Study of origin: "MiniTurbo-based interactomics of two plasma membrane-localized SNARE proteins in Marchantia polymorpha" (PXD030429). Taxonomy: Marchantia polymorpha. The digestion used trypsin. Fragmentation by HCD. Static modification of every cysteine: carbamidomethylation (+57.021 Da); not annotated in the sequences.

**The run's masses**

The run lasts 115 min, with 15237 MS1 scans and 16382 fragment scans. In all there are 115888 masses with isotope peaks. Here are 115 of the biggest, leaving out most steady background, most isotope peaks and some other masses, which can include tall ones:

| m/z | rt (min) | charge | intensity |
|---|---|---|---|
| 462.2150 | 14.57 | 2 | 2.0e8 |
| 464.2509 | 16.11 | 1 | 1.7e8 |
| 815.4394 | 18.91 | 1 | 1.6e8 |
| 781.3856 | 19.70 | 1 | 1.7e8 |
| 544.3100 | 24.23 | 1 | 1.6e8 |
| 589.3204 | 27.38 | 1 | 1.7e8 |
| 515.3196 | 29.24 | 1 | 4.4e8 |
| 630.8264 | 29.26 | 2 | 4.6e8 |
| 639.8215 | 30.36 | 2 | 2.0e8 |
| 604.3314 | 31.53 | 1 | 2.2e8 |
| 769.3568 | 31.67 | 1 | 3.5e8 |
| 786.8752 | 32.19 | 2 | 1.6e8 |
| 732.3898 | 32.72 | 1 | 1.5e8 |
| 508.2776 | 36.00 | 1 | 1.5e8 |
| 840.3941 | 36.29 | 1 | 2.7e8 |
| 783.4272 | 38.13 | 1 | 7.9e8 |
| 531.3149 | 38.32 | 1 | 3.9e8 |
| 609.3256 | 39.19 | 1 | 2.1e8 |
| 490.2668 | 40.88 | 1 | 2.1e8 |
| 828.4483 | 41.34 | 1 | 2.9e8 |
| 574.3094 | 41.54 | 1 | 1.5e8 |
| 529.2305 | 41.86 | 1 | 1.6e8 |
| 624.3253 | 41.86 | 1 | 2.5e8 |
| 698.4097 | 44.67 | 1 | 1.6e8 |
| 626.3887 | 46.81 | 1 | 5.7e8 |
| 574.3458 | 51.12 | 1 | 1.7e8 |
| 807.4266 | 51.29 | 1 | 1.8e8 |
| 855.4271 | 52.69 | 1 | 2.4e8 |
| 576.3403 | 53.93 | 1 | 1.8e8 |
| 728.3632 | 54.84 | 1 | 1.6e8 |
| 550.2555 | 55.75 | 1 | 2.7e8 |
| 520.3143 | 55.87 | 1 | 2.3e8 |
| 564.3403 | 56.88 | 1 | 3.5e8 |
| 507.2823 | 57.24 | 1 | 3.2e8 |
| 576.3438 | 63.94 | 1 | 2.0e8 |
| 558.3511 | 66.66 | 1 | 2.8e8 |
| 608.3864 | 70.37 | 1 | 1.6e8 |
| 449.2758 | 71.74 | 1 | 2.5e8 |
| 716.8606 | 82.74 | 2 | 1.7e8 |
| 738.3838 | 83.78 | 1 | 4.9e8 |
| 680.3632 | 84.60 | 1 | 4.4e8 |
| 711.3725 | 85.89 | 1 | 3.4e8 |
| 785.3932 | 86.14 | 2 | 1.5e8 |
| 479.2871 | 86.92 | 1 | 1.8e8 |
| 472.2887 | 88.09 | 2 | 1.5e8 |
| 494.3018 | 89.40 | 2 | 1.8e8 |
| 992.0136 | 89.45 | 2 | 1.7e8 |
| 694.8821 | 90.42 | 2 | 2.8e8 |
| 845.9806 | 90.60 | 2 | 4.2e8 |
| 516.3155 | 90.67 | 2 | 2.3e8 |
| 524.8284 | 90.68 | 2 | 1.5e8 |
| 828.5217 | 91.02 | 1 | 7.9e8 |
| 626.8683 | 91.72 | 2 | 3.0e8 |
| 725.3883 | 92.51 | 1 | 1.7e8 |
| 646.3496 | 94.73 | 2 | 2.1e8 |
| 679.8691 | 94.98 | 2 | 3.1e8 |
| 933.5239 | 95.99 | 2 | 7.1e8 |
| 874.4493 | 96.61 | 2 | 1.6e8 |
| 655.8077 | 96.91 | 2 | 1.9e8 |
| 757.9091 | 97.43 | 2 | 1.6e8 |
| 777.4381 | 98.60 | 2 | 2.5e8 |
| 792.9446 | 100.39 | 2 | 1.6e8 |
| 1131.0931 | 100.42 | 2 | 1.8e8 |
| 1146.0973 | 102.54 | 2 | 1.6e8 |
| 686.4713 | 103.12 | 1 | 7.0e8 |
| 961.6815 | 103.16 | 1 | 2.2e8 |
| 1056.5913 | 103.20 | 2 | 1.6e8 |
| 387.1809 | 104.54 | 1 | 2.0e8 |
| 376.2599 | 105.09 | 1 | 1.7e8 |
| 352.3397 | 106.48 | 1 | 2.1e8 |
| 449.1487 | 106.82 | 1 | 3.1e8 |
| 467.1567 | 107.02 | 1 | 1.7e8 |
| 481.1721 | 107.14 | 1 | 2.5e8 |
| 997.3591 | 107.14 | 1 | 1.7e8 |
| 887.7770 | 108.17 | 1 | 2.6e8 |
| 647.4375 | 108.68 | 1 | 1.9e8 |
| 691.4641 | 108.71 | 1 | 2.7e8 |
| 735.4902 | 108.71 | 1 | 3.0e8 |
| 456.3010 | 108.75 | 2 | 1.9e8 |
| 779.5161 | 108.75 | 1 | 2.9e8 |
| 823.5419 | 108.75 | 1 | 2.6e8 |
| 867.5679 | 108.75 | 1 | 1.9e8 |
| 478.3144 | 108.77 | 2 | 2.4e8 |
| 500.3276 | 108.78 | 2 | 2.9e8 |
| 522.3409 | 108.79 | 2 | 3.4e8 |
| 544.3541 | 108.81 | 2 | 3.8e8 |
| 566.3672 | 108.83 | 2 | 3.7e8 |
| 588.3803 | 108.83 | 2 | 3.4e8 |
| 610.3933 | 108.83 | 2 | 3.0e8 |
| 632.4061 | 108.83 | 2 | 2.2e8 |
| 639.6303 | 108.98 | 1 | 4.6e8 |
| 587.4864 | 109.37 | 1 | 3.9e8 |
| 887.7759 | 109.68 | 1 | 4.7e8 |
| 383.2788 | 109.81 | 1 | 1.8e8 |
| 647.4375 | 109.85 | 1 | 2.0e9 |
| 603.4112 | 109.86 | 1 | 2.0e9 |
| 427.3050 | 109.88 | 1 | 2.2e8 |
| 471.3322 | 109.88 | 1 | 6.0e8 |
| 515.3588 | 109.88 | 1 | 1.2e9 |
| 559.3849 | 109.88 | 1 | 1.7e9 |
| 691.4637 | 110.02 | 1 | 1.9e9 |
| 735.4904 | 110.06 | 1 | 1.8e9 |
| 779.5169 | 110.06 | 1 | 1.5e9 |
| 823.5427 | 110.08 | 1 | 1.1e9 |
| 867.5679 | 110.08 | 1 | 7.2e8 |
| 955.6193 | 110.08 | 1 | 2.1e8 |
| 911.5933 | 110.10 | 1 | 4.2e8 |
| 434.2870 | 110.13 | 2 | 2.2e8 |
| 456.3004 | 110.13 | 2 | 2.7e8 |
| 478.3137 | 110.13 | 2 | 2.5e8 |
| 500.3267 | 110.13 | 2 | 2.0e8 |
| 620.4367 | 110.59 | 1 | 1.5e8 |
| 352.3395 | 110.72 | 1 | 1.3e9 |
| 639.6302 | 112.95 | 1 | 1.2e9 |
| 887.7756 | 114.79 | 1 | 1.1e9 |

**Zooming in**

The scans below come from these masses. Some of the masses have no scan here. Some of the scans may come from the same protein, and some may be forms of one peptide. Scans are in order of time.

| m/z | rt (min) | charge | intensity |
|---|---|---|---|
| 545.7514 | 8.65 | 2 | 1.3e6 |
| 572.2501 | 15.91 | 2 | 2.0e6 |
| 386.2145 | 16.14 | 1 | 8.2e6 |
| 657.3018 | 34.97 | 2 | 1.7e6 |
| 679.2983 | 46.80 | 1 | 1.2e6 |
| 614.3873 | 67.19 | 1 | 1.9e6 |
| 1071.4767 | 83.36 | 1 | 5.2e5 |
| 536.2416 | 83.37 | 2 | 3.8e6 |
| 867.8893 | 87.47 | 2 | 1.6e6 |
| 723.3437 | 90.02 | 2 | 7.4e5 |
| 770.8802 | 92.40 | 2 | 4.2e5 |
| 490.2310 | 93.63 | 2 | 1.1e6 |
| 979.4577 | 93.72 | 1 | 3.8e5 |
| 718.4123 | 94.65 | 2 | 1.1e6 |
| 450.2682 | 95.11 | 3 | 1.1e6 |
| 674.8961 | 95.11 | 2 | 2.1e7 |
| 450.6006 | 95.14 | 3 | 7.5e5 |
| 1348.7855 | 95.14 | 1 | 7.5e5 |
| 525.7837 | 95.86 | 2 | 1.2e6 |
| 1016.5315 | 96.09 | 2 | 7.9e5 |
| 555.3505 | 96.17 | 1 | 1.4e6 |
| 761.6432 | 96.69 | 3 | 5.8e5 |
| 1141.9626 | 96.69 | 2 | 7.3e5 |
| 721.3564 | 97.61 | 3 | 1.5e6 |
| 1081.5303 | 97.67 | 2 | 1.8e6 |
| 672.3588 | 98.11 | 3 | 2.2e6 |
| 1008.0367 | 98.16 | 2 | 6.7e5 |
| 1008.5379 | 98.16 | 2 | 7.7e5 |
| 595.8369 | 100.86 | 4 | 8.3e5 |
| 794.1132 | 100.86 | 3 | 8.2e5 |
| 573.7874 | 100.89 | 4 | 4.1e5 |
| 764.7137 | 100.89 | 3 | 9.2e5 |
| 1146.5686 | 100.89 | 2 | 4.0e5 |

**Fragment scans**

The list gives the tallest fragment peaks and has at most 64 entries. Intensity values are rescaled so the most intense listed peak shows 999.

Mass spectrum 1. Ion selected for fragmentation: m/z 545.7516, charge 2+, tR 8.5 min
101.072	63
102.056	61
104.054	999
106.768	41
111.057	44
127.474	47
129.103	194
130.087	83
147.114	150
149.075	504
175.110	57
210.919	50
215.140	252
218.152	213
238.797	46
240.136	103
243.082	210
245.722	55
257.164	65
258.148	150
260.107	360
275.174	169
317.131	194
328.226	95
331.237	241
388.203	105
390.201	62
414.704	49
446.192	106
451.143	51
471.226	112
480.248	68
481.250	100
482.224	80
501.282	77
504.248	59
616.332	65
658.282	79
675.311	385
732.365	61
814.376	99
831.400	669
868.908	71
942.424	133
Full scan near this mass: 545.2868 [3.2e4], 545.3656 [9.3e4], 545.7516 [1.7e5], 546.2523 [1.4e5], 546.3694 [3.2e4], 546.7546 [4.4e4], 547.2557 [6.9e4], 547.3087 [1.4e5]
Possible sequences: {"MQGVGNNDQK": 0.99}
Source protein: Vesicle-fusing ATPase (MARPO_0064s0038, A0A2R6WR71)
Marked peaks: 101.072 -> Imm-Q | 104.054 -> Imm-M | 129.103 -> y1-H2O | 130.087 -> y1-NH3 | 147.114 -> y1 | 243.082 -> b2-NH3 | 257.164 -> y2-H2O | 258.148 -> y2-NH3 | 260.107 -> b2 | 275.174 -> y2 | 317.131 -> b3 | 390.201 -> y3 | 471.226 -> y9-H2O^2 | 504.248 -> y4 | 658.282 -> y6-NH3 | 675.311 -> y6 | 814.376 -> y8-NH3 | 831.400 -> y8 | 942.424 -> y9-NH3

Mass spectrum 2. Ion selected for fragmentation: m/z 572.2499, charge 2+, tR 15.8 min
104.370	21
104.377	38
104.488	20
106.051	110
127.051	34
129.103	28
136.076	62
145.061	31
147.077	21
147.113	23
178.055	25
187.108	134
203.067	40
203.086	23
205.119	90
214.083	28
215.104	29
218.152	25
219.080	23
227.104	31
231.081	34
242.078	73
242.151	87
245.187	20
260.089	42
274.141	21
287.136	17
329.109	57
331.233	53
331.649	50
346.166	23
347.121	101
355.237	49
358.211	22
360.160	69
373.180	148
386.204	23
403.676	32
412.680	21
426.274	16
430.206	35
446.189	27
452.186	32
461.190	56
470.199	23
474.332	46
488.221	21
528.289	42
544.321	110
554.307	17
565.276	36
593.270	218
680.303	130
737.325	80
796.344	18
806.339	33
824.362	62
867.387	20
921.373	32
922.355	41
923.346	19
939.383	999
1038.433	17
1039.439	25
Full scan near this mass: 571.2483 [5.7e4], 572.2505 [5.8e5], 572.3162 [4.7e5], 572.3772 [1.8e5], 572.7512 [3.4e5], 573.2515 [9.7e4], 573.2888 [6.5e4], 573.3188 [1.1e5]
Possible sequences: {"RTDGYSGSDVS": 0.99}
Source protein: Vesicle-fusing ATPase (MARPO_0064s0038, A0A2R6WR71)
Marked peaks: 106.051 -> y1 | 127.051 -> int. SG-H2O | 136.076 -> Imm-Y | 145.061 -> int. SG | 187.108 -> y2-H2O | 203.067 -> int. SD | 205.119 -> y2 | 215.104 -> int. DV | 242.078 -> int. GSD-H2O | 260.089 -> int. GSD | 331.649 -> b6-H2O^2 | 347.121 -> int. SGSD | 360.160 -> b7-H2O^2 | 373.180 -> b3 | 403.676 -> b8-H2O^2 | 412.680 -> b8^2 | 430.206 -> b4 | 446.189 -> y5-H2O | 461.190 -> b9-H2O^2 | 470.199 -> b9^2 | 565.276 -> a5 | 593.270 -> b5 | 680.303 -> b6 | 737.325 -> b7 | 806.339 -> b8-H2O | 824.362 -> b8 | 921.373 -> b9-H2O | 922.355 -> b9-NH3 | 939.383 -> b9

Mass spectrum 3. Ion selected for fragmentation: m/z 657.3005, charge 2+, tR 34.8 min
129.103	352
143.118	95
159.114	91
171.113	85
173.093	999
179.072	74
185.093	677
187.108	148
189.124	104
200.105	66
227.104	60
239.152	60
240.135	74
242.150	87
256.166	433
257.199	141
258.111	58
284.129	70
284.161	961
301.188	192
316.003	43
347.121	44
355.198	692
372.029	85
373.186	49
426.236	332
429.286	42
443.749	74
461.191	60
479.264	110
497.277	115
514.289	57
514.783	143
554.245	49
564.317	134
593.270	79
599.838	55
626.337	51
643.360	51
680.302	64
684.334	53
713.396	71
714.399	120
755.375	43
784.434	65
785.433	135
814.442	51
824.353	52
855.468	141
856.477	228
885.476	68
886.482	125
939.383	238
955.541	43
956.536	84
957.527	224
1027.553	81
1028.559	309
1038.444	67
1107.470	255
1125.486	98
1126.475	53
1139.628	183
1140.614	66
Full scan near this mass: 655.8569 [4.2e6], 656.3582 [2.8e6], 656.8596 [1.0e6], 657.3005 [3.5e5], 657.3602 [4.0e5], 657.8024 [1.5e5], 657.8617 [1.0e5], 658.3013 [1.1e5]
Against scan 2, this peptide measures about 170.10 Da heavier. Recurring here: that scan's b3, b5, b6, b8 and b9.
Possible sequences: {"RTDGYSGSDVSVA": 0.90}
Source protein: Vesicle-fusing ATPase (MARPO_0064s0038, A0A2R6WR71)
Marked peaks: 171.113 -> y2-H2O | 189.124 -> y2 | 373.186 -> b3 | 461.191 -> b9-H2O^2 | 554.245 -> b11-H2O^2 | 593.270 -> b5 | 680.302 -> b6 | 824.353 -> b8 | 939.383 -> b9 | 1038.444 -> b10 | 1107.470 -> b11-H2O | 1125.486 -> b11

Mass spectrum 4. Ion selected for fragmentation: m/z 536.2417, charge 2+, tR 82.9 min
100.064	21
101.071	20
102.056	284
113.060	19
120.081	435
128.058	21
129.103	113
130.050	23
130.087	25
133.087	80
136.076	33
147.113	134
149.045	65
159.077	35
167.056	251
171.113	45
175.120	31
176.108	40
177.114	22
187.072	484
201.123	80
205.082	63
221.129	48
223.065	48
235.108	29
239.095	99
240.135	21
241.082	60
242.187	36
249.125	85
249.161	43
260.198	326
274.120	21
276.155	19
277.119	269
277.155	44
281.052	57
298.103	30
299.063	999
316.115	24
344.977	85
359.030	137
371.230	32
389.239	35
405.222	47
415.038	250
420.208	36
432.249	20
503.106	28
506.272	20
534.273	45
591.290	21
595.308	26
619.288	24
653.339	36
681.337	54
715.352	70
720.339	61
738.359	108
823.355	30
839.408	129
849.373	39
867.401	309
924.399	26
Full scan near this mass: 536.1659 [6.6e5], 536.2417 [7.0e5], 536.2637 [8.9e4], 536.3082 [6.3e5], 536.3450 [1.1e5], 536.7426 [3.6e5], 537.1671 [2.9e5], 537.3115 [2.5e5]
Possible sequences: {"FTREFGEEG": 0.99}
Source protein: Vesicle-fusing ATPase (MARPO_0064s0038, A0A2R6WR71)
Marked peaks: 102.056 -> Imm-E | 120.081 -> Imm-F | 187.072 -> y2-H2O | 205.082 -> y2 | 221.129 -> a2 | 249.125 -> b2 | 316.115 -> y3-H2O | 405.222 -> b3 | 506.272 -> a4 | 534.273 -> b4 | 653.339 -> a5 | 681.337 -> b5 | 720.339 -> b6-H2O | 738.359 -> b6 | 823.355 -> y7 | 839.408 -> a7 | 867.401 -> b7 | 924.399 -> y8

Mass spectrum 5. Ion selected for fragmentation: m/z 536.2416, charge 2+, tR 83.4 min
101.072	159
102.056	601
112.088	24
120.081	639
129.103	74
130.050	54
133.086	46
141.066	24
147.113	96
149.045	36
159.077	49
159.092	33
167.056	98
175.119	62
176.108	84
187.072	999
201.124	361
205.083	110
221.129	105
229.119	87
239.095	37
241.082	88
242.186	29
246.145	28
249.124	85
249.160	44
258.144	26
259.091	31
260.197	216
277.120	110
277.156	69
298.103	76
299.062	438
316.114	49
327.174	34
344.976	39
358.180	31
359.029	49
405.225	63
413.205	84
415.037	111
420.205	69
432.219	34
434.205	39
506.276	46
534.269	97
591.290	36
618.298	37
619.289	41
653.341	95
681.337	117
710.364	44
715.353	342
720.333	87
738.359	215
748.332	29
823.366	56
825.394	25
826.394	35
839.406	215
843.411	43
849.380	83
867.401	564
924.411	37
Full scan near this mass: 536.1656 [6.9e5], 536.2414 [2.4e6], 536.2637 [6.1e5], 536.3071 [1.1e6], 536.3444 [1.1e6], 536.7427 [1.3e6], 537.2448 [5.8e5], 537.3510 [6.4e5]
Same precursor as scan 4. Shared peaks include scan 4's b3, b4, b5, b6, b7, y2, y7 and y8.
Possible sequences: {"FTREFGEEG": 0.99}
Source protein: Vesicle-fusing ATPase (MARPO_0064s0038, A0A2R6WR71)
Marked peaks: 102.056 -> Imm-E | 112.088 -> Imm-R-NH3 | 120.081 -> Imm-F | 187.072 -> y2-H2O | 205.083 -> y2 | 221.129 -> a2 | 241.082 -> int. EE-H2O | 249.124 -> b2 | 259.091 -> int. EE | 277.120 -> int. EF | 316.114 -> y3-H2O | 405.225 -> b3 | 434.205 -> b7^2 | 506.276 -> a4 | 534.269 -> b4 | 653.341 -> a5 | 681.337 -> b5 | 710.364 -> a6 | 738.359 -> b6 | 823.366 -> y7 | 839.406 -> a7 | 867.401 -> b7 | 924.411 -> y8

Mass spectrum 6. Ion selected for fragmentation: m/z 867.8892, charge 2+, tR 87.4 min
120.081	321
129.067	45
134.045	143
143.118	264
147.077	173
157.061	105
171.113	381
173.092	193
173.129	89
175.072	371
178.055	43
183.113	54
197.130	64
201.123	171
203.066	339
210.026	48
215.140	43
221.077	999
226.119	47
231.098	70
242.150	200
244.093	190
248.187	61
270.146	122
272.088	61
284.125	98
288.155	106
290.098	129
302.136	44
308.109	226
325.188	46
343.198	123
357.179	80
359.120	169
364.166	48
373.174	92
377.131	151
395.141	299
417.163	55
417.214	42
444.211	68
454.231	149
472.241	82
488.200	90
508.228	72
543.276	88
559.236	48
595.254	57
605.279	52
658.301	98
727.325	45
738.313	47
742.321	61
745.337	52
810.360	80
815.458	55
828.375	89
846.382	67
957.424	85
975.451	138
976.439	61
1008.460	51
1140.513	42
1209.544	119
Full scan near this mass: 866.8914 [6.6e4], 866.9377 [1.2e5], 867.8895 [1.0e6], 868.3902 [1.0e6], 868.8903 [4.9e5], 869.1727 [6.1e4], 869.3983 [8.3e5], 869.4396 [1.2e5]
Possible sequences: {"AVATEADSTFFSISSSD": 0.99}
Source protein: Vesicle-fusing ATPase (MARPO_0064s0038, A0A2R6WR71)
Marked peaks: 120.081 -> Imm-F | 134.045 -> y1 | 143.118 -> a2 | 147.077 -> int. SS-CO | 157.061 -> int. SS-H2O | 171.113 -> b2 | 173.092 -> int. AT | 173.129 -> int. SI-CO | 175.072 -> int. SS | 183.113 -> int. SI-H2O | 201.123 -> int. SI | 203.066 -> y2-H2O | 221.077 -> y2 | 231.098 -> int. TE | 242.150 -> b3 | 270.146 -> int. SIS-H2O | 284.125 -> int. ATE-H2O | 288.155 -> int. SIS | 290.098 -> y3-H2O | 302.136 -> int. ATE | 308.109 -> y3 | 325.188 -> b4-H2O | 343.198 -> b4 | 373.174 -> int. ATEA | 377.131 -> y4-H2O | 395.141 -> y4 | 417.163 -> int. TEAD | 454.231 -> b5-H2O | 472.241 -> b5 | 508.228 -> y5 | 543.276 -> b6 | 595.254 -> y6 | 658.301 -> b7 | 727.325 -> b8-H2O | 742.321 -> y7 | 745.337 -> b8 | 828.375 -> b9-H2O | 846.382 -> b9 | 975.451 -> b10-H2O | 1140.513 -> b11 | 1209.544 -> b12-H2O

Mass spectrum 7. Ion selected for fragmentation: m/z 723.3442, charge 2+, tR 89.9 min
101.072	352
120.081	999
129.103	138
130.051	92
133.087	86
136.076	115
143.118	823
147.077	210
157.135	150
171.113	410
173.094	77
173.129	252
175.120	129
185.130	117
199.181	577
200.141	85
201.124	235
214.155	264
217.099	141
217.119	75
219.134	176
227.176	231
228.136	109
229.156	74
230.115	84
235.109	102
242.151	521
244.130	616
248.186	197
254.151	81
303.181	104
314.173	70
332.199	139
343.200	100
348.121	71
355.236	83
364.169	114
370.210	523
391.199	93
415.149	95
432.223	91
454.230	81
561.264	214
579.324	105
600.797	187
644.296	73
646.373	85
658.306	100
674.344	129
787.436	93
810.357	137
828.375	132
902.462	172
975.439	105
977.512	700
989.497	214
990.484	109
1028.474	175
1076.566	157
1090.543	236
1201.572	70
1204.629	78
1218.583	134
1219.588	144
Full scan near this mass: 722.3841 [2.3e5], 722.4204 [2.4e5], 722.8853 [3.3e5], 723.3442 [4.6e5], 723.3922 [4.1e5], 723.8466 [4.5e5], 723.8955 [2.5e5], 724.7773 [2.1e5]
Compared with scan 6, this peptide measures about 289.09 Da lighter. Shared peaks include that scan's b2, b3, b4 and b7. Moved by the same mass: scan 6's y5 to 219.134 (y2 here).
Possible sequences: {"AVATEADSTFFSIS": 0.80}
Source protein: Vesicle-fusing ATPase (MARPO_0064s0038, A0A2R6WR71), if the peptide is right
Marked peaks: 120.081 -> Imm-F | 143.118 -> a2 | 171.113 -> b2 | 201.124 -> y2-H2O | 214.155 -> a3 | 219.134 -> y2 | 242.151 -> b3 | 343.200 -> b4 | 454.230 -> b5-H2O | 658.306 -> b7 | 828.375 -> b9-H2O | 975.439 -> b10-H2O

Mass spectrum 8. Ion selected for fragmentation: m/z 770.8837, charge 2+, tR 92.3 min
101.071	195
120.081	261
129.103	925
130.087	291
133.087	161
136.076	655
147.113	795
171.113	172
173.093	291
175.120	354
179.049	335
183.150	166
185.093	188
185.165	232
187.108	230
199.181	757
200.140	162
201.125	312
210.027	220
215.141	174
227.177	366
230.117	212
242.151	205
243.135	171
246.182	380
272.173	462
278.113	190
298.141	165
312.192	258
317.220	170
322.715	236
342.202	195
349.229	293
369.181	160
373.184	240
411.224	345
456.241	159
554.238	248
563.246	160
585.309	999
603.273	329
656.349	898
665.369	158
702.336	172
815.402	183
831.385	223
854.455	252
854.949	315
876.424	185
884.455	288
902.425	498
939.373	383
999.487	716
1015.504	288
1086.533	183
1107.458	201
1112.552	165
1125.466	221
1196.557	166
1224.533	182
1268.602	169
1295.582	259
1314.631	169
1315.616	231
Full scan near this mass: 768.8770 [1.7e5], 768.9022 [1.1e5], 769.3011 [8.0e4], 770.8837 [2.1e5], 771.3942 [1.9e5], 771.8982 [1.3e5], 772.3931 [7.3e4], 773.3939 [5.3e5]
Possible sequences: {"RTDGYSGSDVSVAVK": 0.90}
Source protein: Vesicle-fusing ATPase (MARPO_0064s0038, A0A2R6WR71)
Marked peaks: 129.103 -> y1-H2O | 130.087 -> y1-NH3 | 136.076 -> Imm-Y | 147.113 -> y1 | 246.182 -> y2 | 317.220 -> y3 | 373.184 -> b3 | 554.238 -> b11-H2O^2 | 563.246 -> b11^2 | 939.373 -> b9 | 1295.582 -> b13
Likely interfering peptide: LIDSLDDIAPANQR [z=2] - 175.120 -> y1 | 227.177 -> b2 | 342.202 -> b3 | 585.309 -> y5 | 656.349 -> y6 | 884.455 -> y8 | 999.487 -> y9 | 1314.631 -> y12

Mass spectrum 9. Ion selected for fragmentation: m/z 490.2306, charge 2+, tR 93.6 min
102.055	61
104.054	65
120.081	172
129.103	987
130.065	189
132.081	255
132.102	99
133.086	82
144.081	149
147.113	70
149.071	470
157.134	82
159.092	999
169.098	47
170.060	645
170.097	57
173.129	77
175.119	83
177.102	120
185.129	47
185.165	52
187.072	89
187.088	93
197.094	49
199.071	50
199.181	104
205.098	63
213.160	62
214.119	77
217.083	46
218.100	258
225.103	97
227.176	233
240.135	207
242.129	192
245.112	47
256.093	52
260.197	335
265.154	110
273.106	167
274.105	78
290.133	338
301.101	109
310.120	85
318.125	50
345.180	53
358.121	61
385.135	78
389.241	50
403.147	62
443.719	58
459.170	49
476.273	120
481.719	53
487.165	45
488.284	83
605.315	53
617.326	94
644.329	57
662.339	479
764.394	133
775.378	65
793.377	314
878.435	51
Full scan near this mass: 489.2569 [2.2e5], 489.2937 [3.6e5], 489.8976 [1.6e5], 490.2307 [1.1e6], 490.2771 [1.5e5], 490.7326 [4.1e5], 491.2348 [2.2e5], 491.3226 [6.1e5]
Possible sequences: {"WMGESEKL": 0.99}
Source protein: Vesicle-fusing ATPase (MARPO_0064s0038, A0A2R6WR71)
Marked peaks: 102.055 -> Imm-E | 104.054 -> Imm-M | 132.102 -> y1 | 159.092 -> Imm-W | 256.093 -> int. GES-H2O | 260.197 -> y2 | 274.105 -> int. GES | 290.133 -> a2 | 318.125 -> b2 | 345.180 -> int. SEK | 389.241 -> y3 | 403.147 -> int. GESE | 476.273 -> y4 | 481.719 -> precursor-NH3^2 | 605.315 -> y5 | 644.329 -> y6-H2O | 662.339 -> y6 | 793.377 -> y7

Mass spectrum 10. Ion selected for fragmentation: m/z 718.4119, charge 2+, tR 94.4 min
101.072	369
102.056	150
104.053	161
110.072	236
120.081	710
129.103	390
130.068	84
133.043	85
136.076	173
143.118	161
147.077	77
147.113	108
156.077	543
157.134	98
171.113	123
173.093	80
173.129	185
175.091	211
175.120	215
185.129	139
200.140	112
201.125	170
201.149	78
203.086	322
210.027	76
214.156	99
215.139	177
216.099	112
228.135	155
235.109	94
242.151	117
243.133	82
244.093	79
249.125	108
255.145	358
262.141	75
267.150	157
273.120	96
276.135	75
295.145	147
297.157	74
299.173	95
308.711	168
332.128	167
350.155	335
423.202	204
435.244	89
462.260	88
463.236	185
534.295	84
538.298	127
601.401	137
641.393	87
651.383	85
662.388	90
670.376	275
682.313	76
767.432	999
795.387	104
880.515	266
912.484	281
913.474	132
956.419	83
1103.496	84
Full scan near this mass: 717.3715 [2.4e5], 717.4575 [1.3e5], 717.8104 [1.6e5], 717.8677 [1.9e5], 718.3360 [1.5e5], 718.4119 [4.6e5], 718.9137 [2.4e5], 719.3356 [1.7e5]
Possible sequences: {"GLGSQILPPPIEKS": 0.85}
Source protein: Vesicle-fusing ATPase (MARPO_0064s0038, A0A2R6WR71)
Marked peaks: 101.072 -> Imm-Q | 102.056 -> Imm-E | 143.118 -> a2 | 171.113 -> b2 | 200.140 -> a3 | 228.135 -> b3 | 273.120 -> int. GSQ | 297.157 -> b4-H2O | 534.295 -> int. PPPIE | 538.298 -> b6-H2O | 651.383 -> b7-H2O | 662.388 -> int. PPPIEK | 670.376 -> y6 | 767.432 -> y7 | 880.515 -> y8

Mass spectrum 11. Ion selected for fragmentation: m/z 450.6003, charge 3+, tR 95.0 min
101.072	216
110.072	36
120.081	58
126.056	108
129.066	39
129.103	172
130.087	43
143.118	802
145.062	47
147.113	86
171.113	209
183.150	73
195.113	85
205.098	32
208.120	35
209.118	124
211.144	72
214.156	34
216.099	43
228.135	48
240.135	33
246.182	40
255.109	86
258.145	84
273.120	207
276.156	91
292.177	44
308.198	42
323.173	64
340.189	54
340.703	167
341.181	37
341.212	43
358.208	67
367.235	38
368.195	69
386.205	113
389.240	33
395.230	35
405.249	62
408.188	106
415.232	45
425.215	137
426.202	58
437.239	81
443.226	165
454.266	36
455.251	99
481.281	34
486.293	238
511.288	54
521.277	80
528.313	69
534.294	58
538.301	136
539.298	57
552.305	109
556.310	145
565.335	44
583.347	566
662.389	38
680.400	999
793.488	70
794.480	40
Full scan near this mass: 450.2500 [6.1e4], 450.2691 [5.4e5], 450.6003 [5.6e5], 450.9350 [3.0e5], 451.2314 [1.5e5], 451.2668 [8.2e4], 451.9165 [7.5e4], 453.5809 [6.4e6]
Possible sequences: {"GLGSQILPPPIEK as its M+1 isotope": 0.99}
Source protein: Vesicle-fusing ATPase (MARPO_0064s0038, A0A2R6WR71)
Marked peaks: 101.072 -> Imm-Q | 129.103 -> y1-H2O | 130.087 -> y1-NH3 | 143.118 -> a2 | 145.062 -> int. GS | 147.113 -> y1 | 171.113 -> b2 | 183.150 -> int. LP-CO | 195.113 -> int. PP | 211.144 -> int. LP | 216.099 -> int. SQ | 228.135 -> b3 | 255.109 -> int. GSQ-H2O | 258.145 -> y2-H2O | 273.120 -> int. GSQ | 276.156 -> y2 | 292.177 -> y5^2 | 308.198 -> int. LPP | 340.189 -> int. PIE | 340.703 -> y6^2 | 386.205 -> int. LGSQ | 389.240 -> y3 | 405.249 -> int. LPPP | 415.232 -> a5 | 425.215 -> b5-H2O | 426.202 -> b5-NH3 | 437.239 -> int. PPIE | 443.226 -> b5 | 486.293 -> y4 | 528.313 -> a6 | 534.294 -> int. PPPIE | 538.301 -> b6-H2O | 556.310 -> b6 | 565.335 -> y5-H2O | 583.347 -> y5 | 662.389 -> y6-H2O | 680.400 -> y6 | 793.488 -> y7

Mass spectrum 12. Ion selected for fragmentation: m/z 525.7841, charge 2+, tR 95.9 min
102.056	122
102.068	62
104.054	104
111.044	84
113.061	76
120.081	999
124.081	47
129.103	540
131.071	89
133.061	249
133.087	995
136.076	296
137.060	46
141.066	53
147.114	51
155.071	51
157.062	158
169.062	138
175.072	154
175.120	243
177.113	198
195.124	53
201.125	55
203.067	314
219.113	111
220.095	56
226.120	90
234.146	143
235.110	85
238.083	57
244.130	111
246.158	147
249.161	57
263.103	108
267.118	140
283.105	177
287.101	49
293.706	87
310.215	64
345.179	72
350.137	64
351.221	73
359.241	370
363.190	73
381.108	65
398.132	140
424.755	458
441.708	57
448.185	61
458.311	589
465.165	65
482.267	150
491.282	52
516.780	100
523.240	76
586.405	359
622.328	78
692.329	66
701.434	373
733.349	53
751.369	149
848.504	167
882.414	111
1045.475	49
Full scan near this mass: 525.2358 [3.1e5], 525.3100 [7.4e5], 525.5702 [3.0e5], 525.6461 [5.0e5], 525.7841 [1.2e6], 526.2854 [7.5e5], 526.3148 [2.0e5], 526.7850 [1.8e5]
Possible sequences: {"SDFDKVIAR": 0.99}
Source protein: Vesicle-fusing ATPase (MARPO_0064s0038, A0A2R6WR71)
Marked peaks: 120.081 -> Imm-F | 175.072 -> a2 | 175.120 -> y1 | 203.067 -> b2 | 235.110 -> int. DF-CO | 244.130 -> int. DK | 246.158 -> y2 | 263.103 -> int. DF | 293.706 -> y5^2 | 350.137 -> b3 | 351.221 -> y6^2 | 359.241 -> y3 | 424.755 -> y7^2 | 458.311 -> y4 | 465.165 -> b4 | 482.267 -> y8^2 | 516.780 -> precursor-H2O^2 | 586.405 -> y5 | 692.329 -> b6 | 701.434 -> y6 | 848.504 -> y7
Likely interfering peptide: EGNDLYMEMKESK [z=3] - 147.114 -> y1 | 234.146 -> y2 | 363.190 -> y3 | 491.282 -> y4 | 622.328 -> y5 | 751.369 -> y6 | 882.414 -> y7 | 1045.475 -> y8

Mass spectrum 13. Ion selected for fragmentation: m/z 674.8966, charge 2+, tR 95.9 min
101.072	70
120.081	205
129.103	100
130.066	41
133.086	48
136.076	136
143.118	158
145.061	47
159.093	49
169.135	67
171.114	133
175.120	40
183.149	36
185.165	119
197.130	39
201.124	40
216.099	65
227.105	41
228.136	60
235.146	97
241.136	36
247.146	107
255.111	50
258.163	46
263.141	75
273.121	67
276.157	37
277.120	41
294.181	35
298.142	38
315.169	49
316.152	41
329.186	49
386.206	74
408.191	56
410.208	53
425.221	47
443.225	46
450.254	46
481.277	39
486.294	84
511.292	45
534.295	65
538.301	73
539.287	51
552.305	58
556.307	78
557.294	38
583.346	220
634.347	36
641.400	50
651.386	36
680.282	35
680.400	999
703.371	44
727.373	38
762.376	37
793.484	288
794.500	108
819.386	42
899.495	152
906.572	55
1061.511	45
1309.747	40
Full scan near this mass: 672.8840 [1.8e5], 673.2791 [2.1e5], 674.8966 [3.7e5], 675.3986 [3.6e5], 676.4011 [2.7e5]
Against scan 10, the neutral mass is about 87.03 Da lighter. Recurring here: that scan's b2 and b3. Moved by the same mass: scan 10's y6 to 583.346 (y5 here), y7 to 680.400 (y6 here), y8 to 793.484 (y7 here).
Possible sequences: {"GLGSQILPPPIEK": 0.99}
Source protein: Vesicle-fusing ATPase (MARPO_0064s0038, A0A2R6WR71)
Marked peaks: 101.072 -> Imm-Q | 129.103 -> y1-H2O | 143.118 -> a2 | 145.061 -> int. GS | 171.114 -> b2 | 216.099 -> int. SQ | 228.136 -> b3 | 255.111 -> int. GSQ-H2O | 273.121 -> int. GSQ | 276.157 -> y2 | 315.169 -> b4 | 386.206 -> int. LGSQ | 425.221 -> b5-H2O | 443.225 -> b5 | 486.294 -> y4 | 534.295 -> int. PPPIE | 538.301 -> b6-H2O | 539.287 -> b6-NH3 | 556.307 -> b6 | 583.346 -> y5 | 651.386 -> b7-H2O | 680.400 -> y6 | 793.484 -> y7 | 906.572 -> y8

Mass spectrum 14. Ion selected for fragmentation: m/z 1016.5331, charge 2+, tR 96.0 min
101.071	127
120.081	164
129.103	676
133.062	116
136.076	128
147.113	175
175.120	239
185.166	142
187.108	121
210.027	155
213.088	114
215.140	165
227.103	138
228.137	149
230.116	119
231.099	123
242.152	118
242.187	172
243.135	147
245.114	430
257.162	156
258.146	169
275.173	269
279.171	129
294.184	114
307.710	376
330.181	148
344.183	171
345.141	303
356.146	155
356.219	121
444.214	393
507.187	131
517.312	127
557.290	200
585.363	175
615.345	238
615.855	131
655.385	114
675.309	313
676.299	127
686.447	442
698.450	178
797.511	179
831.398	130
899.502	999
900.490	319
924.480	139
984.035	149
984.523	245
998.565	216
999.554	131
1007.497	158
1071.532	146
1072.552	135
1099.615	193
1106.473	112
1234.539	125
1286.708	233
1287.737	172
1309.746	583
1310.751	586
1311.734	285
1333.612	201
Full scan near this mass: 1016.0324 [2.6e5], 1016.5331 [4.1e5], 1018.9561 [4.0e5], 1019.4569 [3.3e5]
Possible sequences: {"IKTELLVQM[Oxidation]QGVGNNDQK as its M+1 isotope": 0.99}
Source protein: Vesicle-fusing ATPase (MARPO_0064s0038, A0A2R6WR71)
Marked peaks: 101.071 -> Imm-Q | 129.103 -> y1-H2O | 147.113 -> y1 | 242.187 -> b2 | 257.162 -> y2-H2O | 258.146 -> y2-NH3 | 275.173 -> y2 | 585.363 -> b5 | 675.309 -> y6 | 698.450 -> b6 | 797.511 -> b7 | 831.398 -> y8 | 984.035 -> precursor-CH4SO^2 | 1106.473 -> y10 | 1234.539 -> y11 | 1333.612 -> y12

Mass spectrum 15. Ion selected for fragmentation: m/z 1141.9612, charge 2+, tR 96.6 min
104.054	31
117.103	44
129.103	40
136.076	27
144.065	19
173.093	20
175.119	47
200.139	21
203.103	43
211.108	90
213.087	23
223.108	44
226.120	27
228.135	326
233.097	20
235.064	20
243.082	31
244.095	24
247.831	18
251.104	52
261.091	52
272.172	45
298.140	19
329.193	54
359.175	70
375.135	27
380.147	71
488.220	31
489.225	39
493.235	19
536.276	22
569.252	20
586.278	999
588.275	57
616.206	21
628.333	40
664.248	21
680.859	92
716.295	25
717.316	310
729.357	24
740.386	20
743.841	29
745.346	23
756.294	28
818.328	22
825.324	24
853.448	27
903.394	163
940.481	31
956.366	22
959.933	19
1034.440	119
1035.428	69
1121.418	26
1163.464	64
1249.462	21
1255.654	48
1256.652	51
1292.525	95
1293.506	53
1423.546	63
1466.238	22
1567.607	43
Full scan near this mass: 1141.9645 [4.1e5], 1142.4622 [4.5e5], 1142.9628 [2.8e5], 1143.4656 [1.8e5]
Possible sequences: {"VQMENNGSMEEMWMPCGPR": 0.99}
Source protein: Vesicle-fusing ATPase (MARPO_0064s0038, A0A2R6WR71)
Marked peaks: 104.054 -> Imm-M | 175.119 -> y1 | 200.139 -> a2 | 211.108 -> b2-NH3 | 228.135 -> b2 | 233.097 -> int. ME-CO | 243.082 -> int. ME-H2O | 244.095 -> int. EN | 261.091 -> int. ME | 272.172 -> y2 | 329.193 -> y3 | 359.175 -> b3 | 375.135 -> int. MEN | 488.220 -> b4 | 489.225 -> y4 | 569.252 -> y5-NH3 | 586.278 -> y5 | 717.316 -> y6 | 756.294 -> b7-NH3 | 903.394 -> y7 | 1034.440 -> y8 | 1292.525 -> y10 | 1567.607 -> y13

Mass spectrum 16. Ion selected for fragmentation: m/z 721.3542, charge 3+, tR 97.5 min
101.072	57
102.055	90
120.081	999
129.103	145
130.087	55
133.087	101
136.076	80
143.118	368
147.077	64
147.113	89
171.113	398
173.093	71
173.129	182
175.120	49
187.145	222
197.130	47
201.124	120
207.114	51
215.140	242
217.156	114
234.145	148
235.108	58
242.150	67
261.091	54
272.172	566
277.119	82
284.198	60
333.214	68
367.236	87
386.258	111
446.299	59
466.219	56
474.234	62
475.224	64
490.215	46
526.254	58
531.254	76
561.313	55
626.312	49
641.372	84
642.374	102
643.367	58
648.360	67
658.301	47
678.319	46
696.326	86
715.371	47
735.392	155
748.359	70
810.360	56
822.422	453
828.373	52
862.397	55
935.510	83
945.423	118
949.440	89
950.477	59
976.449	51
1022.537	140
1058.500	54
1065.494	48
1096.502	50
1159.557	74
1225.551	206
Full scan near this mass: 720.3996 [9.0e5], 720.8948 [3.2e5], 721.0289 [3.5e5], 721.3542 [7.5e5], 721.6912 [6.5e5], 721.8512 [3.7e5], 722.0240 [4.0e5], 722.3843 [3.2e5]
Compared with scan 6, this peptide measures about 427.28 Da heavier. Recurring here: scan 6's b2, b3 and b7. Moved by the same mass: that scan's y2 to 648.360 (y6 here), y3 to 735.392 (y7 here), y4 to 822.422 (y8 here), y5 to 935.510 (y9 here), y6 to 1022.537 (y10 here).
Possible sequences: {"AVATEADSTFFSISSSDLVSK": 0.99}
Source protein: Vesicle-fusing ATPase (MARPO_0064s0038, A0A2R6WR71)
Marked peaks: 102.055 -> Imm-E | 120.081 -> Imm-F | 129.103 -> y1-H2O | 130.087 -> y1-NH3 | 143.118 -> a2 | 147.113 -> y1 | 171.113 -> b2 | 173.093 -> int. AT | 173.129 -> int. SI-CO | 201.124 -> int. SI | 207.114 -> int. FS-CO | 215.140 -> y4-NH3^2 | 234.145 -> y2 | 235.108 -> int. FS | 242.150 -> b3 | 333.214 -> y3 | 446.299 -> y4 | 648.360 -> y6 | 658.301 -> b7 | 735.392 -> y7 | 822.422 -> y8 | 828.373 -> b9-H2O | 935.510 -> y9 | 1022.537 -> y10

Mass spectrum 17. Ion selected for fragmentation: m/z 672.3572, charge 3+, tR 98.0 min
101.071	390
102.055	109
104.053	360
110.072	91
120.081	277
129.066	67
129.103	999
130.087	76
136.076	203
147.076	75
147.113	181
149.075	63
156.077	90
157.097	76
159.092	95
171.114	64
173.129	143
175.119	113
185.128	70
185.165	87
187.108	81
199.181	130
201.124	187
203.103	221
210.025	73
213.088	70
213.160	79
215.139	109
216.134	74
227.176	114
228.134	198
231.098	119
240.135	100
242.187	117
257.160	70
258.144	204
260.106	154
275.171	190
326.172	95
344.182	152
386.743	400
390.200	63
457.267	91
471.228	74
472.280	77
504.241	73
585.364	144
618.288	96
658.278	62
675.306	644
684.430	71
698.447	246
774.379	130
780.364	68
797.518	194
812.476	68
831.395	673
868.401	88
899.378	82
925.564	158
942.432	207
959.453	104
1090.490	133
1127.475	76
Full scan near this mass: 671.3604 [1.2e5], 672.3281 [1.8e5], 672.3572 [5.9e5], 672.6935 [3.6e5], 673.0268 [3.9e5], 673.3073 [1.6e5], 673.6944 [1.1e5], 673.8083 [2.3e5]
Relative to scan 1, this peptide measures about 924.56 Da heavier. The peaks in common include scan 1's y1, y2, y3, y4, y6 and y8.
Possible sequences: {"IKTELLVQMQGVGNNDQK": 0.99}
Source protein: Vesicle-fusing ATPase (MARPO_0064s0038, A0A2R6WR71)
Marked peaks: 101.071 -> Imm-Q | 102.055 -> Imm-E | 104.053 -> Imm-M | 129.103 -> y1-H2O | 130.087 -> y1-NH3 | 147.113 -> y1 | 157.097 -> int. GV | 185.165 -> int. LV-CO | 199.181 -> int. LL-CO | 203.103 -> int. TE-CO | 213.088 -> int. TE-H2O | 213.160 -> int. LV | 227.176 -> int. LL | 228.134 -> int. VQ | 231.098 -> int. TE | 242.187 -> b2 | 257.160 -> y2-H2O | 258.144 -> y2-NH3 | 260.106 -> int. QM | 275.171 -> y2 | 326.172 -> int. TEL-H2O | 344.182 -> int. TEL | 390.200 -> y3 | 457.267 -> int. TELL | 471.228 -> y9-H2O^2 | 472.280 -> b4 | 504.241 -> y4 | 585.364 -> b5 | 618.288 -> y5 | 658.278 -> y6-NH3 | 675.306 -> y6 | 698.447 -> b6 | 774.379 -> y7 | 797.518 -> b7 | 831.395 -> y8 | 925.564 -> b8 | 942.432 -> y9-NH3 | 959.453 -> y9 | 1090.490 -> y10

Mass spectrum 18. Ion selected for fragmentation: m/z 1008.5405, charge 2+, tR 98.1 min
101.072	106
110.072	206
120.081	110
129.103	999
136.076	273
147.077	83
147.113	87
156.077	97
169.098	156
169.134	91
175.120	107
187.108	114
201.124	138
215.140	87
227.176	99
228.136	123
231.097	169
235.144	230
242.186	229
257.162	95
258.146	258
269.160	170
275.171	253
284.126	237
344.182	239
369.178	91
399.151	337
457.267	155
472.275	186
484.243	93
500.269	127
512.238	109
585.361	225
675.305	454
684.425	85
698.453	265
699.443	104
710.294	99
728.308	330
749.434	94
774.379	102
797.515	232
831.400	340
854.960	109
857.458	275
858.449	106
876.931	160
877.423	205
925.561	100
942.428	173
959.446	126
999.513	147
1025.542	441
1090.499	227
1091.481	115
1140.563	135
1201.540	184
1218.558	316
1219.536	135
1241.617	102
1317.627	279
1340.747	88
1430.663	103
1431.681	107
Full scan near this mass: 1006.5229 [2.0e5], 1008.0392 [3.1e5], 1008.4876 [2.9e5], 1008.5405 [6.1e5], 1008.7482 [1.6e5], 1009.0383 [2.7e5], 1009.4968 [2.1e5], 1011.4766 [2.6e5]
Possible sequences: {"IKTELLVQMQGVGNNDQK as its M+1 isotope": 0.99}
Source protein: Vesicle-fusing ATPase (MARPO_0064s0038, A0A2R6WR71)
Marked peaks: 101.072 -> Imm-Q | 129.103 -> y1-H2O | 147.113 -> y1 | 242.186 -> b2 | 257.162 -> y2-H2O | 258.146 -> y2-NH3 | 275.171 -> y2 | 344.182 -> int. TEL | 457.267 -> int. TELL | 472.275 -> b4 | 585.361 -> b5 | 675.305 -> y6 | 698.453 -> b6 | 774.379 -> y7 | 797.515 -> b7 | 831.400 -> y8 | 925.561 -> b8 | 942.428 -> y9-NH3 | 959.446 -> y9 | 999.513 -> precursor-NH3^2 | 1090.499 -> y10 | 1201.540 -> y11-NH3 | 1218.558 -> y11 | 1317.627 -> y12 | 1340.747 -> b12

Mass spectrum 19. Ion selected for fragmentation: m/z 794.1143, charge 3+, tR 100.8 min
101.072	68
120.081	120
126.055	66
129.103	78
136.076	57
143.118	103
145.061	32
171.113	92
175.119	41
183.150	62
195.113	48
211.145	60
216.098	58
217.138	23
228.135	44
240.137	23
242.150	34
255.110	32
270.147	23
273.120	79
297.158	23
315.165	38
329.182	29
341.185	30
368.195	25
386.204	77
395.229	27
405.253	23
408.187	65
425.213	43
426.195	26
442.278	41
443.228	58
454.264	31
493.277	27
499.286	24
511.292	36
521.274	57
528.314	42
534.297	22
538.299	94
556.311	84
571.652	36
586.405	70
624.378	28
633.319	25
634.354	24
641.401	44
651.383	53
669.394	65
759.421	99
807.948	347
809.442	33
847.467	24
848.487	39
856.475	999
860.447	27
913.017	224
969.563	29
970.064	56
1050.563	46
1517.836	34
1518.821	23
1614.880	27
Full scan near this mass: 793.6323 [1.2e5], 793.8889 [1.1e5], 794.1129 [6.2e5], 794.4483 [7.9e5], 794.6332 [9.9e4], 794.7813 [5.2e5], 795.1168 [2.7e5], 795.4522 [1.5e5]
Relative to scan 10, this peptide measures about 944.51 Da heavier. Shared peaks include scan 10's b2 and b3. Moved by the same mass: that scan's y6 to 1614.880 (y14 here).
Possible sequences: {"GLGSQILPPPIEKSDFDKVIAR": 0.99}
Source protein: Vesicle-fusing ATPase (MARPO_0064s0038, A0A2R6WR71)
Marked peaks: 101.072 -> Imm-Q | 120.081 -> Imm-F | 143.118 -> a2 | 145.061 -> int. GS | 171.113 -> b2 | 175.119 -> y1 | 183.150 -> int. LP-CO | 195.113 -> int. PP | 211.145 -> int. LP | 216.098 -> int. SQ | 228.135 -> b3 | 242.150 -> int. QI | 255.110 -> int. GSQ-H2O | 273.120 -> int. GSQ | 297.158 -> b4-H2O | 315.165 -> b4 | 329.182 -> int. SQI | 386.204 -> int. LGSQ | 405.253 -> int. LPPP | 425.213 -> b5-H2O | 426.195 -> b5-NH3 | 443.228 -> b5 | 528.314 -> a6 | 534.297 -> int. PPPIE | 538.299 -> b6-H2O | 556.311 -> b6 | 586.405 -> y5 | 641.401 -> a7 | 651.383 -> b7-H2O | 669.394 -> b7 | 759.421 -> y13^2 | 807.948 -> y14^2 | 847.467 -> y15-H2O^2 | 856.475 -> y15^2 | 913.017 -> y16^2 | 969.563 -> y17^2 | 970.064 -> y17^2 13C | 1050.563 -> y9 | 1517.836 -> y13 | 1614.880 -> y14

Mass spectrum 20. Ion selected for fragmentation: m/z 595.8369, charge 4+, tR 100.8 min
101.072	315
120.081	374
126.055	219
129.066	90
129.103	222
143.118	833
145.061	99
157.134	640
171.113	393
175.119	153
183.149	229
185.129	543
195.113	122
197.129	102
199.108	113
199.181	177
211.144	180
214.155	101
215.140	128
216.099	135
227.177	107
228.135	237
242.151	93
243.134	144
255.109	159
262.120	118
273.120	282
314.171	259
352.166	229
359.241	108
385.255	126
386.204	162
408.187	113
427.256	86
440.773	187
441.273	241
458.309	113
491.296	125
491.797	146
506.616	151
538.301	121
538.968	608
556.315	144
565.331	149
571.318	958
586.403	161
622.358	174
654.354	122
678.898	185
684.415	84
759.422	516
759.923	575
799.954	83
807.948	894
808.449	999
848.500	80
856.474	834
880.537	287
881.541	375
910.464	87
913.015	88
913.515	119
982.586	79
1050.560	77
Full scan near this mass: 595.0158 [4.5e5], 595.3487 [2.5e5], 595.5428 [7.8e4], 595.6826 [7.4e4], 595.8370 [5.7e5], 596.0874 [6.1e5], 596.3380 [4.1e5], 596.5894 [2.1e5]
The same neutral mass as scan 19, at another charge and at about the same time. The peaks in common include that scan's b6, y1, y5, y9, y13^2, y14^2, y15^2 and y16^2.
Possible sequences: {"GLGSQILPPPIEKSDFDKVIAR": 0.99}
Source protein: Vesicle-fusing ATPase (MARPO_0064s0038, A0A2R6WR71)
Marked peaks: 101.072 -> Imm-Q | 120.081 -> Imm-F | 143.118 -> a2 | 145.061 -> int. GS | 157.134 -> int. IA-CO | 171.113 -> b2 | 175.119 -> y1 | 183.149 -> int. LP-CO | 185.129 -> int. IA | 195.113 -> int. PP | 199.181 -> int. IL-CO | 211.144 -> int. LP | 214.155 -> int. QI-CO | 215.140 -> int. IE-CO | 216.099 -> int. SQ | 227.177 -> int. IL | 228.135 -> b3 | 242.151 -> int. QI | 243.134 -> int. IE | 255.109 -> int. GSQ-H2O | 273.120 -> int. GSQ | 359.241 -> y3 | 386.204 -> int. LGSQ | 458.309 -> y4 | 506.616 -> y13^3 | 538.301 -> b6-H2O | 538.968 -> y14^3 | 556.315 -> b6 | 571.318 -> y15^3 | 586.403 -> y5 | 654.354 -> y11^2 | 759.422 -> y13^2 | 759.923 -> y13^2 13C | 807.948 -> y14^2 | 808.449 -> y14^2 13C | 848.500 -> y7 | 856.474 -> y15^2 | 913.015 -> y16^2 | 913.515 -> y16^2 13C | 1050.560 -> y9

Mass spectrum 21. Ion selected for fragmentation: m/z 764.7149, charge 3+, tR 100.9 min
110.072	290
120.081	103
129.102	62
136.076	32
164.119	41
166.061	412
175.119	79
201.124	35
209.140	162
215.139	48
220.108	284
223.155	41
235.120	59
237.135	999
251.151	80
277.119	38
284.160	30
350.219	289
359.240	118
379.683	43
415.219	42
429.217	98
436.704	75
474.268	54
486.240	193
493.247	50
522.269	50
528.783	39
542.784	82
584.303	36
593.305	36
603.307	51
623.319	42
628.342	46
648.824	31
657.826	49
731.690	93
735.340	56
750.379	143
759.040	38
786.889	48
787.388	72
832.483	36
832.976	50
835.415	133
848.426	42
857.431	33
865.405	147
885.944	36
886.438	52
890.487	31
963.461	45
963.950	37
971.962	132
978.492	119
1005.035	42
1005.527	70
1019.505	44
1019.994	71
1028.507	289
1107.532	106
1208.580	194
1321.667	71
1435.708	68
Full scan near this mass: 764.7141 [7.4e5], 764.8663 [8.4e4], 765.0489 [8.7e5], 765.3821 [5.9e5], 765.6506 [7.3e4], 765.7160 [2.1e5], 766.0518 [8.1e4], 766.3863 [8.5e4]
Possible sequences: {"VHLGDTPHNLTELDFEDLAR": 0.99}
Source protein: Vesicle-fusing ATPase (MARPO_0064s0038, A0A2R6WR71)
Marked peaks: 110.072 -> Imm-H | 120.081 -> Imm-F | 175.119 -> y1 | 209.140 -> a2 | 215.139 -> int. LT | 223.155 -> int. HL-CO | 235.120 -> int. PH | 237.135 -> b2 | 251.151 -> int. HL | 277.119 -> int. FE | 350.219 -> b3 | 359.240 -> y3 | 429.217 -> b8^2 | 474.268 -> y4 | 486.240 -> b9^2 | 522.269 -> b5 | 542.784 -> b10^2 | 584.303 -> b11-H2O^2 | 593.305 -> b11^2 | 603.307 -> y5 | 623.319 -> b6 | 648.824 -> b12-H2O^2 | 657.826 -> b12^2 | 731.690 -> y19^3 | 750.379 -> y6 | 759.040 -> precursor-NH3^3 | 786.889 -> y13^2 | 787.388 -> y13^2 13C | 835.415 -> y14^2 | 857.431 -> b8 | 865.405 -> y7 | 885.944 -> y15^2 | 886.438 -> y15^2 13C | 971.962 -> y17^2 | 978.492 -> y8 | 1019.505 -> y18-H2O^2 | 1019.994 -> y18-NH3^2 | 1028.507 -> y18^2 | 1107.532 -> y9 | 1208.580 -> y10 | 1321.667 -> y11 | 1435.708 -> y12

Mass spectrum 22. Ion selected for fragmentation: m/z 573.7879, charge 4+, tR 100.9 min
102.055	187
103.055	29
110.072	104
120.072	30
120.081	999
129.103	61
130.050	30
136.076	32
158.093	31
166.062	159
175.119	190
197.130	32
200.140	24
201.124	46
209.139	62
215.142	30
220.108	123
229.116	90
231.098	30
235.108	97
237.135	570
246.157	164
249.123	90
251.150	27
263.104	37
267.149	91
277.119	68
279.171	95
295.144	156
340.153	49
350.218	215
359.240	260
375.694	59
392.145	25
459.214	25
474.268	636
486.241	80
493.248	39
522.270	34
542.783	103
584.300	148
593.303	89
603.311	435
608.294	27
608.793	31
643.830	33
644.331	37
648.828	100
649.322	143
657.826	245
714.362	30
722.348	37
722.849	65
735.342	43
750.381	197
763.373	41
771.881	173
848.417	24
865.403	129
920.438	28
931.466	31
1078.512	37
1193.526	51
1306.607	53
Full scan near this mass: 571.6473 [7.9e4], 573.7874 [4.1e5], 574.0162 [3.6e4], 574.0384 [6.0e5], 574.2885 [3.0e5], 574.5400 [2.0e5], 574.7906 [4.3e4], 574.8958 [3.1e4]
Same neutral mass as scan 21, in a different charge state and at about the same time. Shared peaks include that scan's b11^2, b12^2, y1, y3, y4, y5, y6 and y7.
Possible sequences: {"VHLGDTPHNLTELDFEDLAR": 0.99}
Source protein: Vesicle-fusing ATPase (MARPO_0064s0038, A0A2R6WR71)
Marked peaks: 102.055 -> Imm-E | 110.072 -> Imm-H | 120.081 -> Imm-F | 158.093 -> y1-NH3 | 175.119 -> y1 | 197.130 -> int. LT-H2O | 201.124 -> int. LD-CO | 209.139 -> a2 | 215.142 -> int. LT | 229.116 -> int. LD | 231.098 -> int. TE | 235.108 -> int. DF-CO | 237.135 -> b2 | 246.157 -> y2 | 249.123 -> int. FE-CO | 251.150 -> int. HL | 263.104 -> int. DF | 277.119 -> int. FE | 350.218 -> b3 | 359.240 -> y3 | 375.694 -> y6^2 | 392.145 -> int. DFE | 474.268 -> y4 | 486.241 -> b9^2 | 522.270 -> b5 | 542.783 -> b10^2 | 584.300 -> b11-H2O^2 | 593.303 -> b11^2 | 603.311 -> y5 | 648.828 -> b12-H2O^2 | 649.322 -> b12-NH3^2 | 657.826 -> b12^2 | 714.362 -> b13^2 | 750.381 -> y6 | 763.373 -> b14-NH3^2 | 771.881 -> b14^2 | 865.403 -> y7

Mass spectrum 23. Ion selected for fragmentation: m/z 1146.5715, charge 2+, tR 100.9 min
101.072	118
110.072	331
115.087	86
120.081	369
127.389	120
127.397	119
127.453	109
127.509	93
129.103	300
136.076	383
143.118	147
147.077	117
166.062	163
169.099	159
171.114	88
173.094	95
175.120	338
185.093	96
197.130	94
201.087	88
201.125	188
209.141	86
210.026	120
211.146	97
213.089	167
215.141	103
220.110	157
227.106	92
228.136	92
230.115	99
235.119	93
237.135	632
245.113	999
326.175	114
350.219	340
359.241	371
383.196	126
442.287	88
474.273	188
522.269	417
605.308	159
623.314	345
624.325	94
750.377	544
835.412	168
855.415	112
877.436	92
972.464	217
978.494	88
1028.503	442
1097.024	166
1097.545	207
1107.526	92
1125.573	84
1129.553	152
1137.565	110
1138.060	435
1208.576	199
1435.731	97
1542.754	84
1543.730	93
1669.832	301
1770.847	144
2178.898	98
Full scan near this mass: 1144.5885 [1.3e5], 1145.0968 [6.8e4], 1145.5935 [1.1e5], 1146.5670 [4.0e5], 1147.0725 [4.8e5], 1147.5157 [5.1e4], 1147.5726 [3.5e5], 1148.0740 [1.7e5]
The same neutral mass as scan 21, in a different charge state and at about the same time. Shared peaks include scan 21's y4, y6, y8, y9, y10, y12, y14^2 and y18^2.
Possible sequences: {"VHLGDTPHNLTELDFEDLAR": 0.99}
Source protein: Vesicle-fusing ATPase (MARPO_0064s0038, A0A2R6WR71)
Marked peaks: 110.072 -> Imm-H | 120.081 -> Imm-F | 143.118 -> int. LG-CO | 171.114 -> int. LG | 175.120 -> y1 | 197.130 -> int. LT-H2O | 209.141 -> a2 | 215.141 -> int. LT | 228.136 -> int. NL | 235.119 -> int. PH | 237.135 -> b2 | 350.219 -> b3 | 359.241 -> y3 | 474.273 -> y4 | 522.269 -> b5 | 605.308 -> b6-H2O | 623.314 -> b6 | 750.377 -> y6 | 835.412 -> y14^2 | 877.436 -> y15-NH3^2 | 978.494 -> y8 | 1028.503 -> y18^2 | 1097.024 -> y19^2 | 1107.526 -> y9 | 1137.565 -> precursor-H2O^2 | 1138.060 -> precursor-NH3^2 | 1208.576 -> y10 | 1435.731 -> y12 | 1542.754 -> b14 | 1669.832 -> y14 | 1770.847 -> y15

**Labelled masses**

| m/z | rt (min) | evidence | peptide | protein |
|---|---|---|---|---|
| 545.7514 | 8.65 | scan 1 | MQGVGNNDQK | Vesicle-fusing ATPase (A0A2R6WR71) |
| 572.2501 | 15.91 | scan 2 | RTDGYSGSDVS | Vesicle-fusing ATPase (A0A2R6WR71) |
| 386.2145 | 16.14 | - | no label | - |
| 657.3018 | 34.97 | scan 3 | RTDGYSGSDVSVA | Vesicle-fusing ATPase (A0A2R6WR71) |
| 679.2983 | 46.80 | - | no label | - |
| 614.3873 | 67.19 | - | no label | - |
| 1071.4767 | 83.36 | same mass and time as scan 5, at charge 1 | FTREFGEEG | Vesicle-fusing ATPase (A0A2R6WR71) |
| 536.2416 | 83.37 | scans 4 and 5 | FTREFGEEG | Vesicle-fusing ATPase (A0A2R6WR71) |
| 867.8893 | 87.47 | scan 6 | AVATEADSTFFSISSSD | Vesicle-fusing ATPase (A0A2R6WR71) |
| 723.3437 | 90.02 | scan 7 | AVATEADSTFFSIS (uncertain) | Vesicle-fusing ATPase (A0A2R6WR71), if the peptide is right |
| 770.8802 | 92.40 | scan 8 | RTDGYSGSDVSVAVK | Vesicle-fusing ATPase (A0A2R6WR71) |
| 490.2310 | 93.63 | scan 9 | WMGESEKL | Vesicle-fusing ATPase (A0A2R6WR71) |
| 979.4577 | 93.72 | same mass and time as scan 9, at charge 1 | WMGESEKL | Vesicle-fusing ATPase (A0A2R6WR71) |
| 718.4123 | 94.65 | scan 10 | GLGSQILPPPIEKS | Vesicle-fusing ATPase (A0A2R6WR71) |
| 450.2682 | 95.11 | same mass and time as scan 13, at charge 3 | GLGSQILPPPIEK | Vesicle-fusing ATPase (A0A2R6WR71) |
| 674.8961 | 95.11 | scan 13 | GLGSQILPPPIEK | Vesicle-fusing ATPase (A0A2R6WR71) |
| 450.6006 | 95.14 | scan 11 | GLGSQILPPPIEK as its M+1 isotope | Vesicle-fusing ATPase (A0A2R6WR71) |
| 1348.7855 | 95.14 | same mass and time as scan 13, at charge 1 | GLGSQILPPPIEK | Vesicle-fusing ATPase (A0A2R6WR71) |
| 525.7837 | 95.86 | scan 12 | SDFDKVIAR | Vesicle-fusing ATPase (A0A2R6WR71) |
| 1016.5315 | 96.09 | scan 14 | IKTELLVQM[Oxidation]QGVGNNDQK as its M+1 isotope | Vesicle-fusing ATPase (A0A2R6WR71) |
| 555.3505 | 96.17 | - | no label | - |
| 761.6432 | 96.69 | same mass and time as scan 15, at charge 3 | VQMENNGSMEEMWMPCGPR | Vesicle-fusing ATPase (A0A2R6WR71) |
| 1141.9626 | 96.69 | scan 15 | VQMENNGSMEEMWMPCGPR | Vesicle-fusing ATPase (A0A2R6WR71) |
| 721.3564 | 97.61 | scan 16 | AVATEADSTFFSISSSDLVSK | Vesicle-fusing ATPase (A0A2R6WR71) |
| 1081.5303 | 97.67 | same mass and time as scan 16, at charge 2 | AVATEADSTFFSISSSDLVSK | Vesicle-fusing ATPase (A0A2R6WR71) |
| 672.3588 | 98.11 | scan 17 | IKTELLVQMQGVGNNDQK | Vesicle-fusing ATPase (A0A2R6WR71) |
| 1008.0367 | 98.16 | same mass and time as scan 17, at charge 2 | IKTELLVQMQGVGNNDQK | Vesicle-fusing ATPase (A0A2R6WR71) |
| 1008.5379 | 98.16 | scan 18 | IKTELLVQMQGVGNNDQK as its M+1 isotope | Vesicle-fusing ATPase (A0A2R6WR71) |
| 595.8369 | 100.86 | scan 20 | GLGSQILPPPIEKSDFDKVIAR | Vesicle-fusing ATPase (A0A2R6WR71) |
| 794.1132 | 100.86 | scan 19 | GLGSQILPPPIEKSDFDKVIAR | Vesicle-fusing ATPase (A0A2R6WR71) |
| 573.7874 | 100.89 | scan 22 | VHLGDTPHNLTELDFEDLAR | Vesicle-fusing ATPase (A0A2R6WR71) |
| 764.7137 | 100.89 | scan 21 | VHLGDTPHNLTELDFEDLAR | Vesicle-fusing ATPase (A0A2R6WR71) |
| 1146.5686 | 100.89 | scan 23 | VHLGDTPHNLTELDFEDLAR | Vesicle-fusing ATPase (A0A2R6WR71) |

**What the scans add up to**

- Scans 1, 2, 3, 4, 5, 6, 8, 9, 10, 11, 12, 13, 14, 15, 16, 17, 18, 19, 20, 21, 22 and 23: 15 peptides of Vesicle-fusing ATPase (MARPO_0064s0038, A0A2R6WR71). These scans cover residues 190-218, 258-275, 316-350, 369-387, 403-424 and 440-448 of its 448 residues. Scan 7 may belong here too.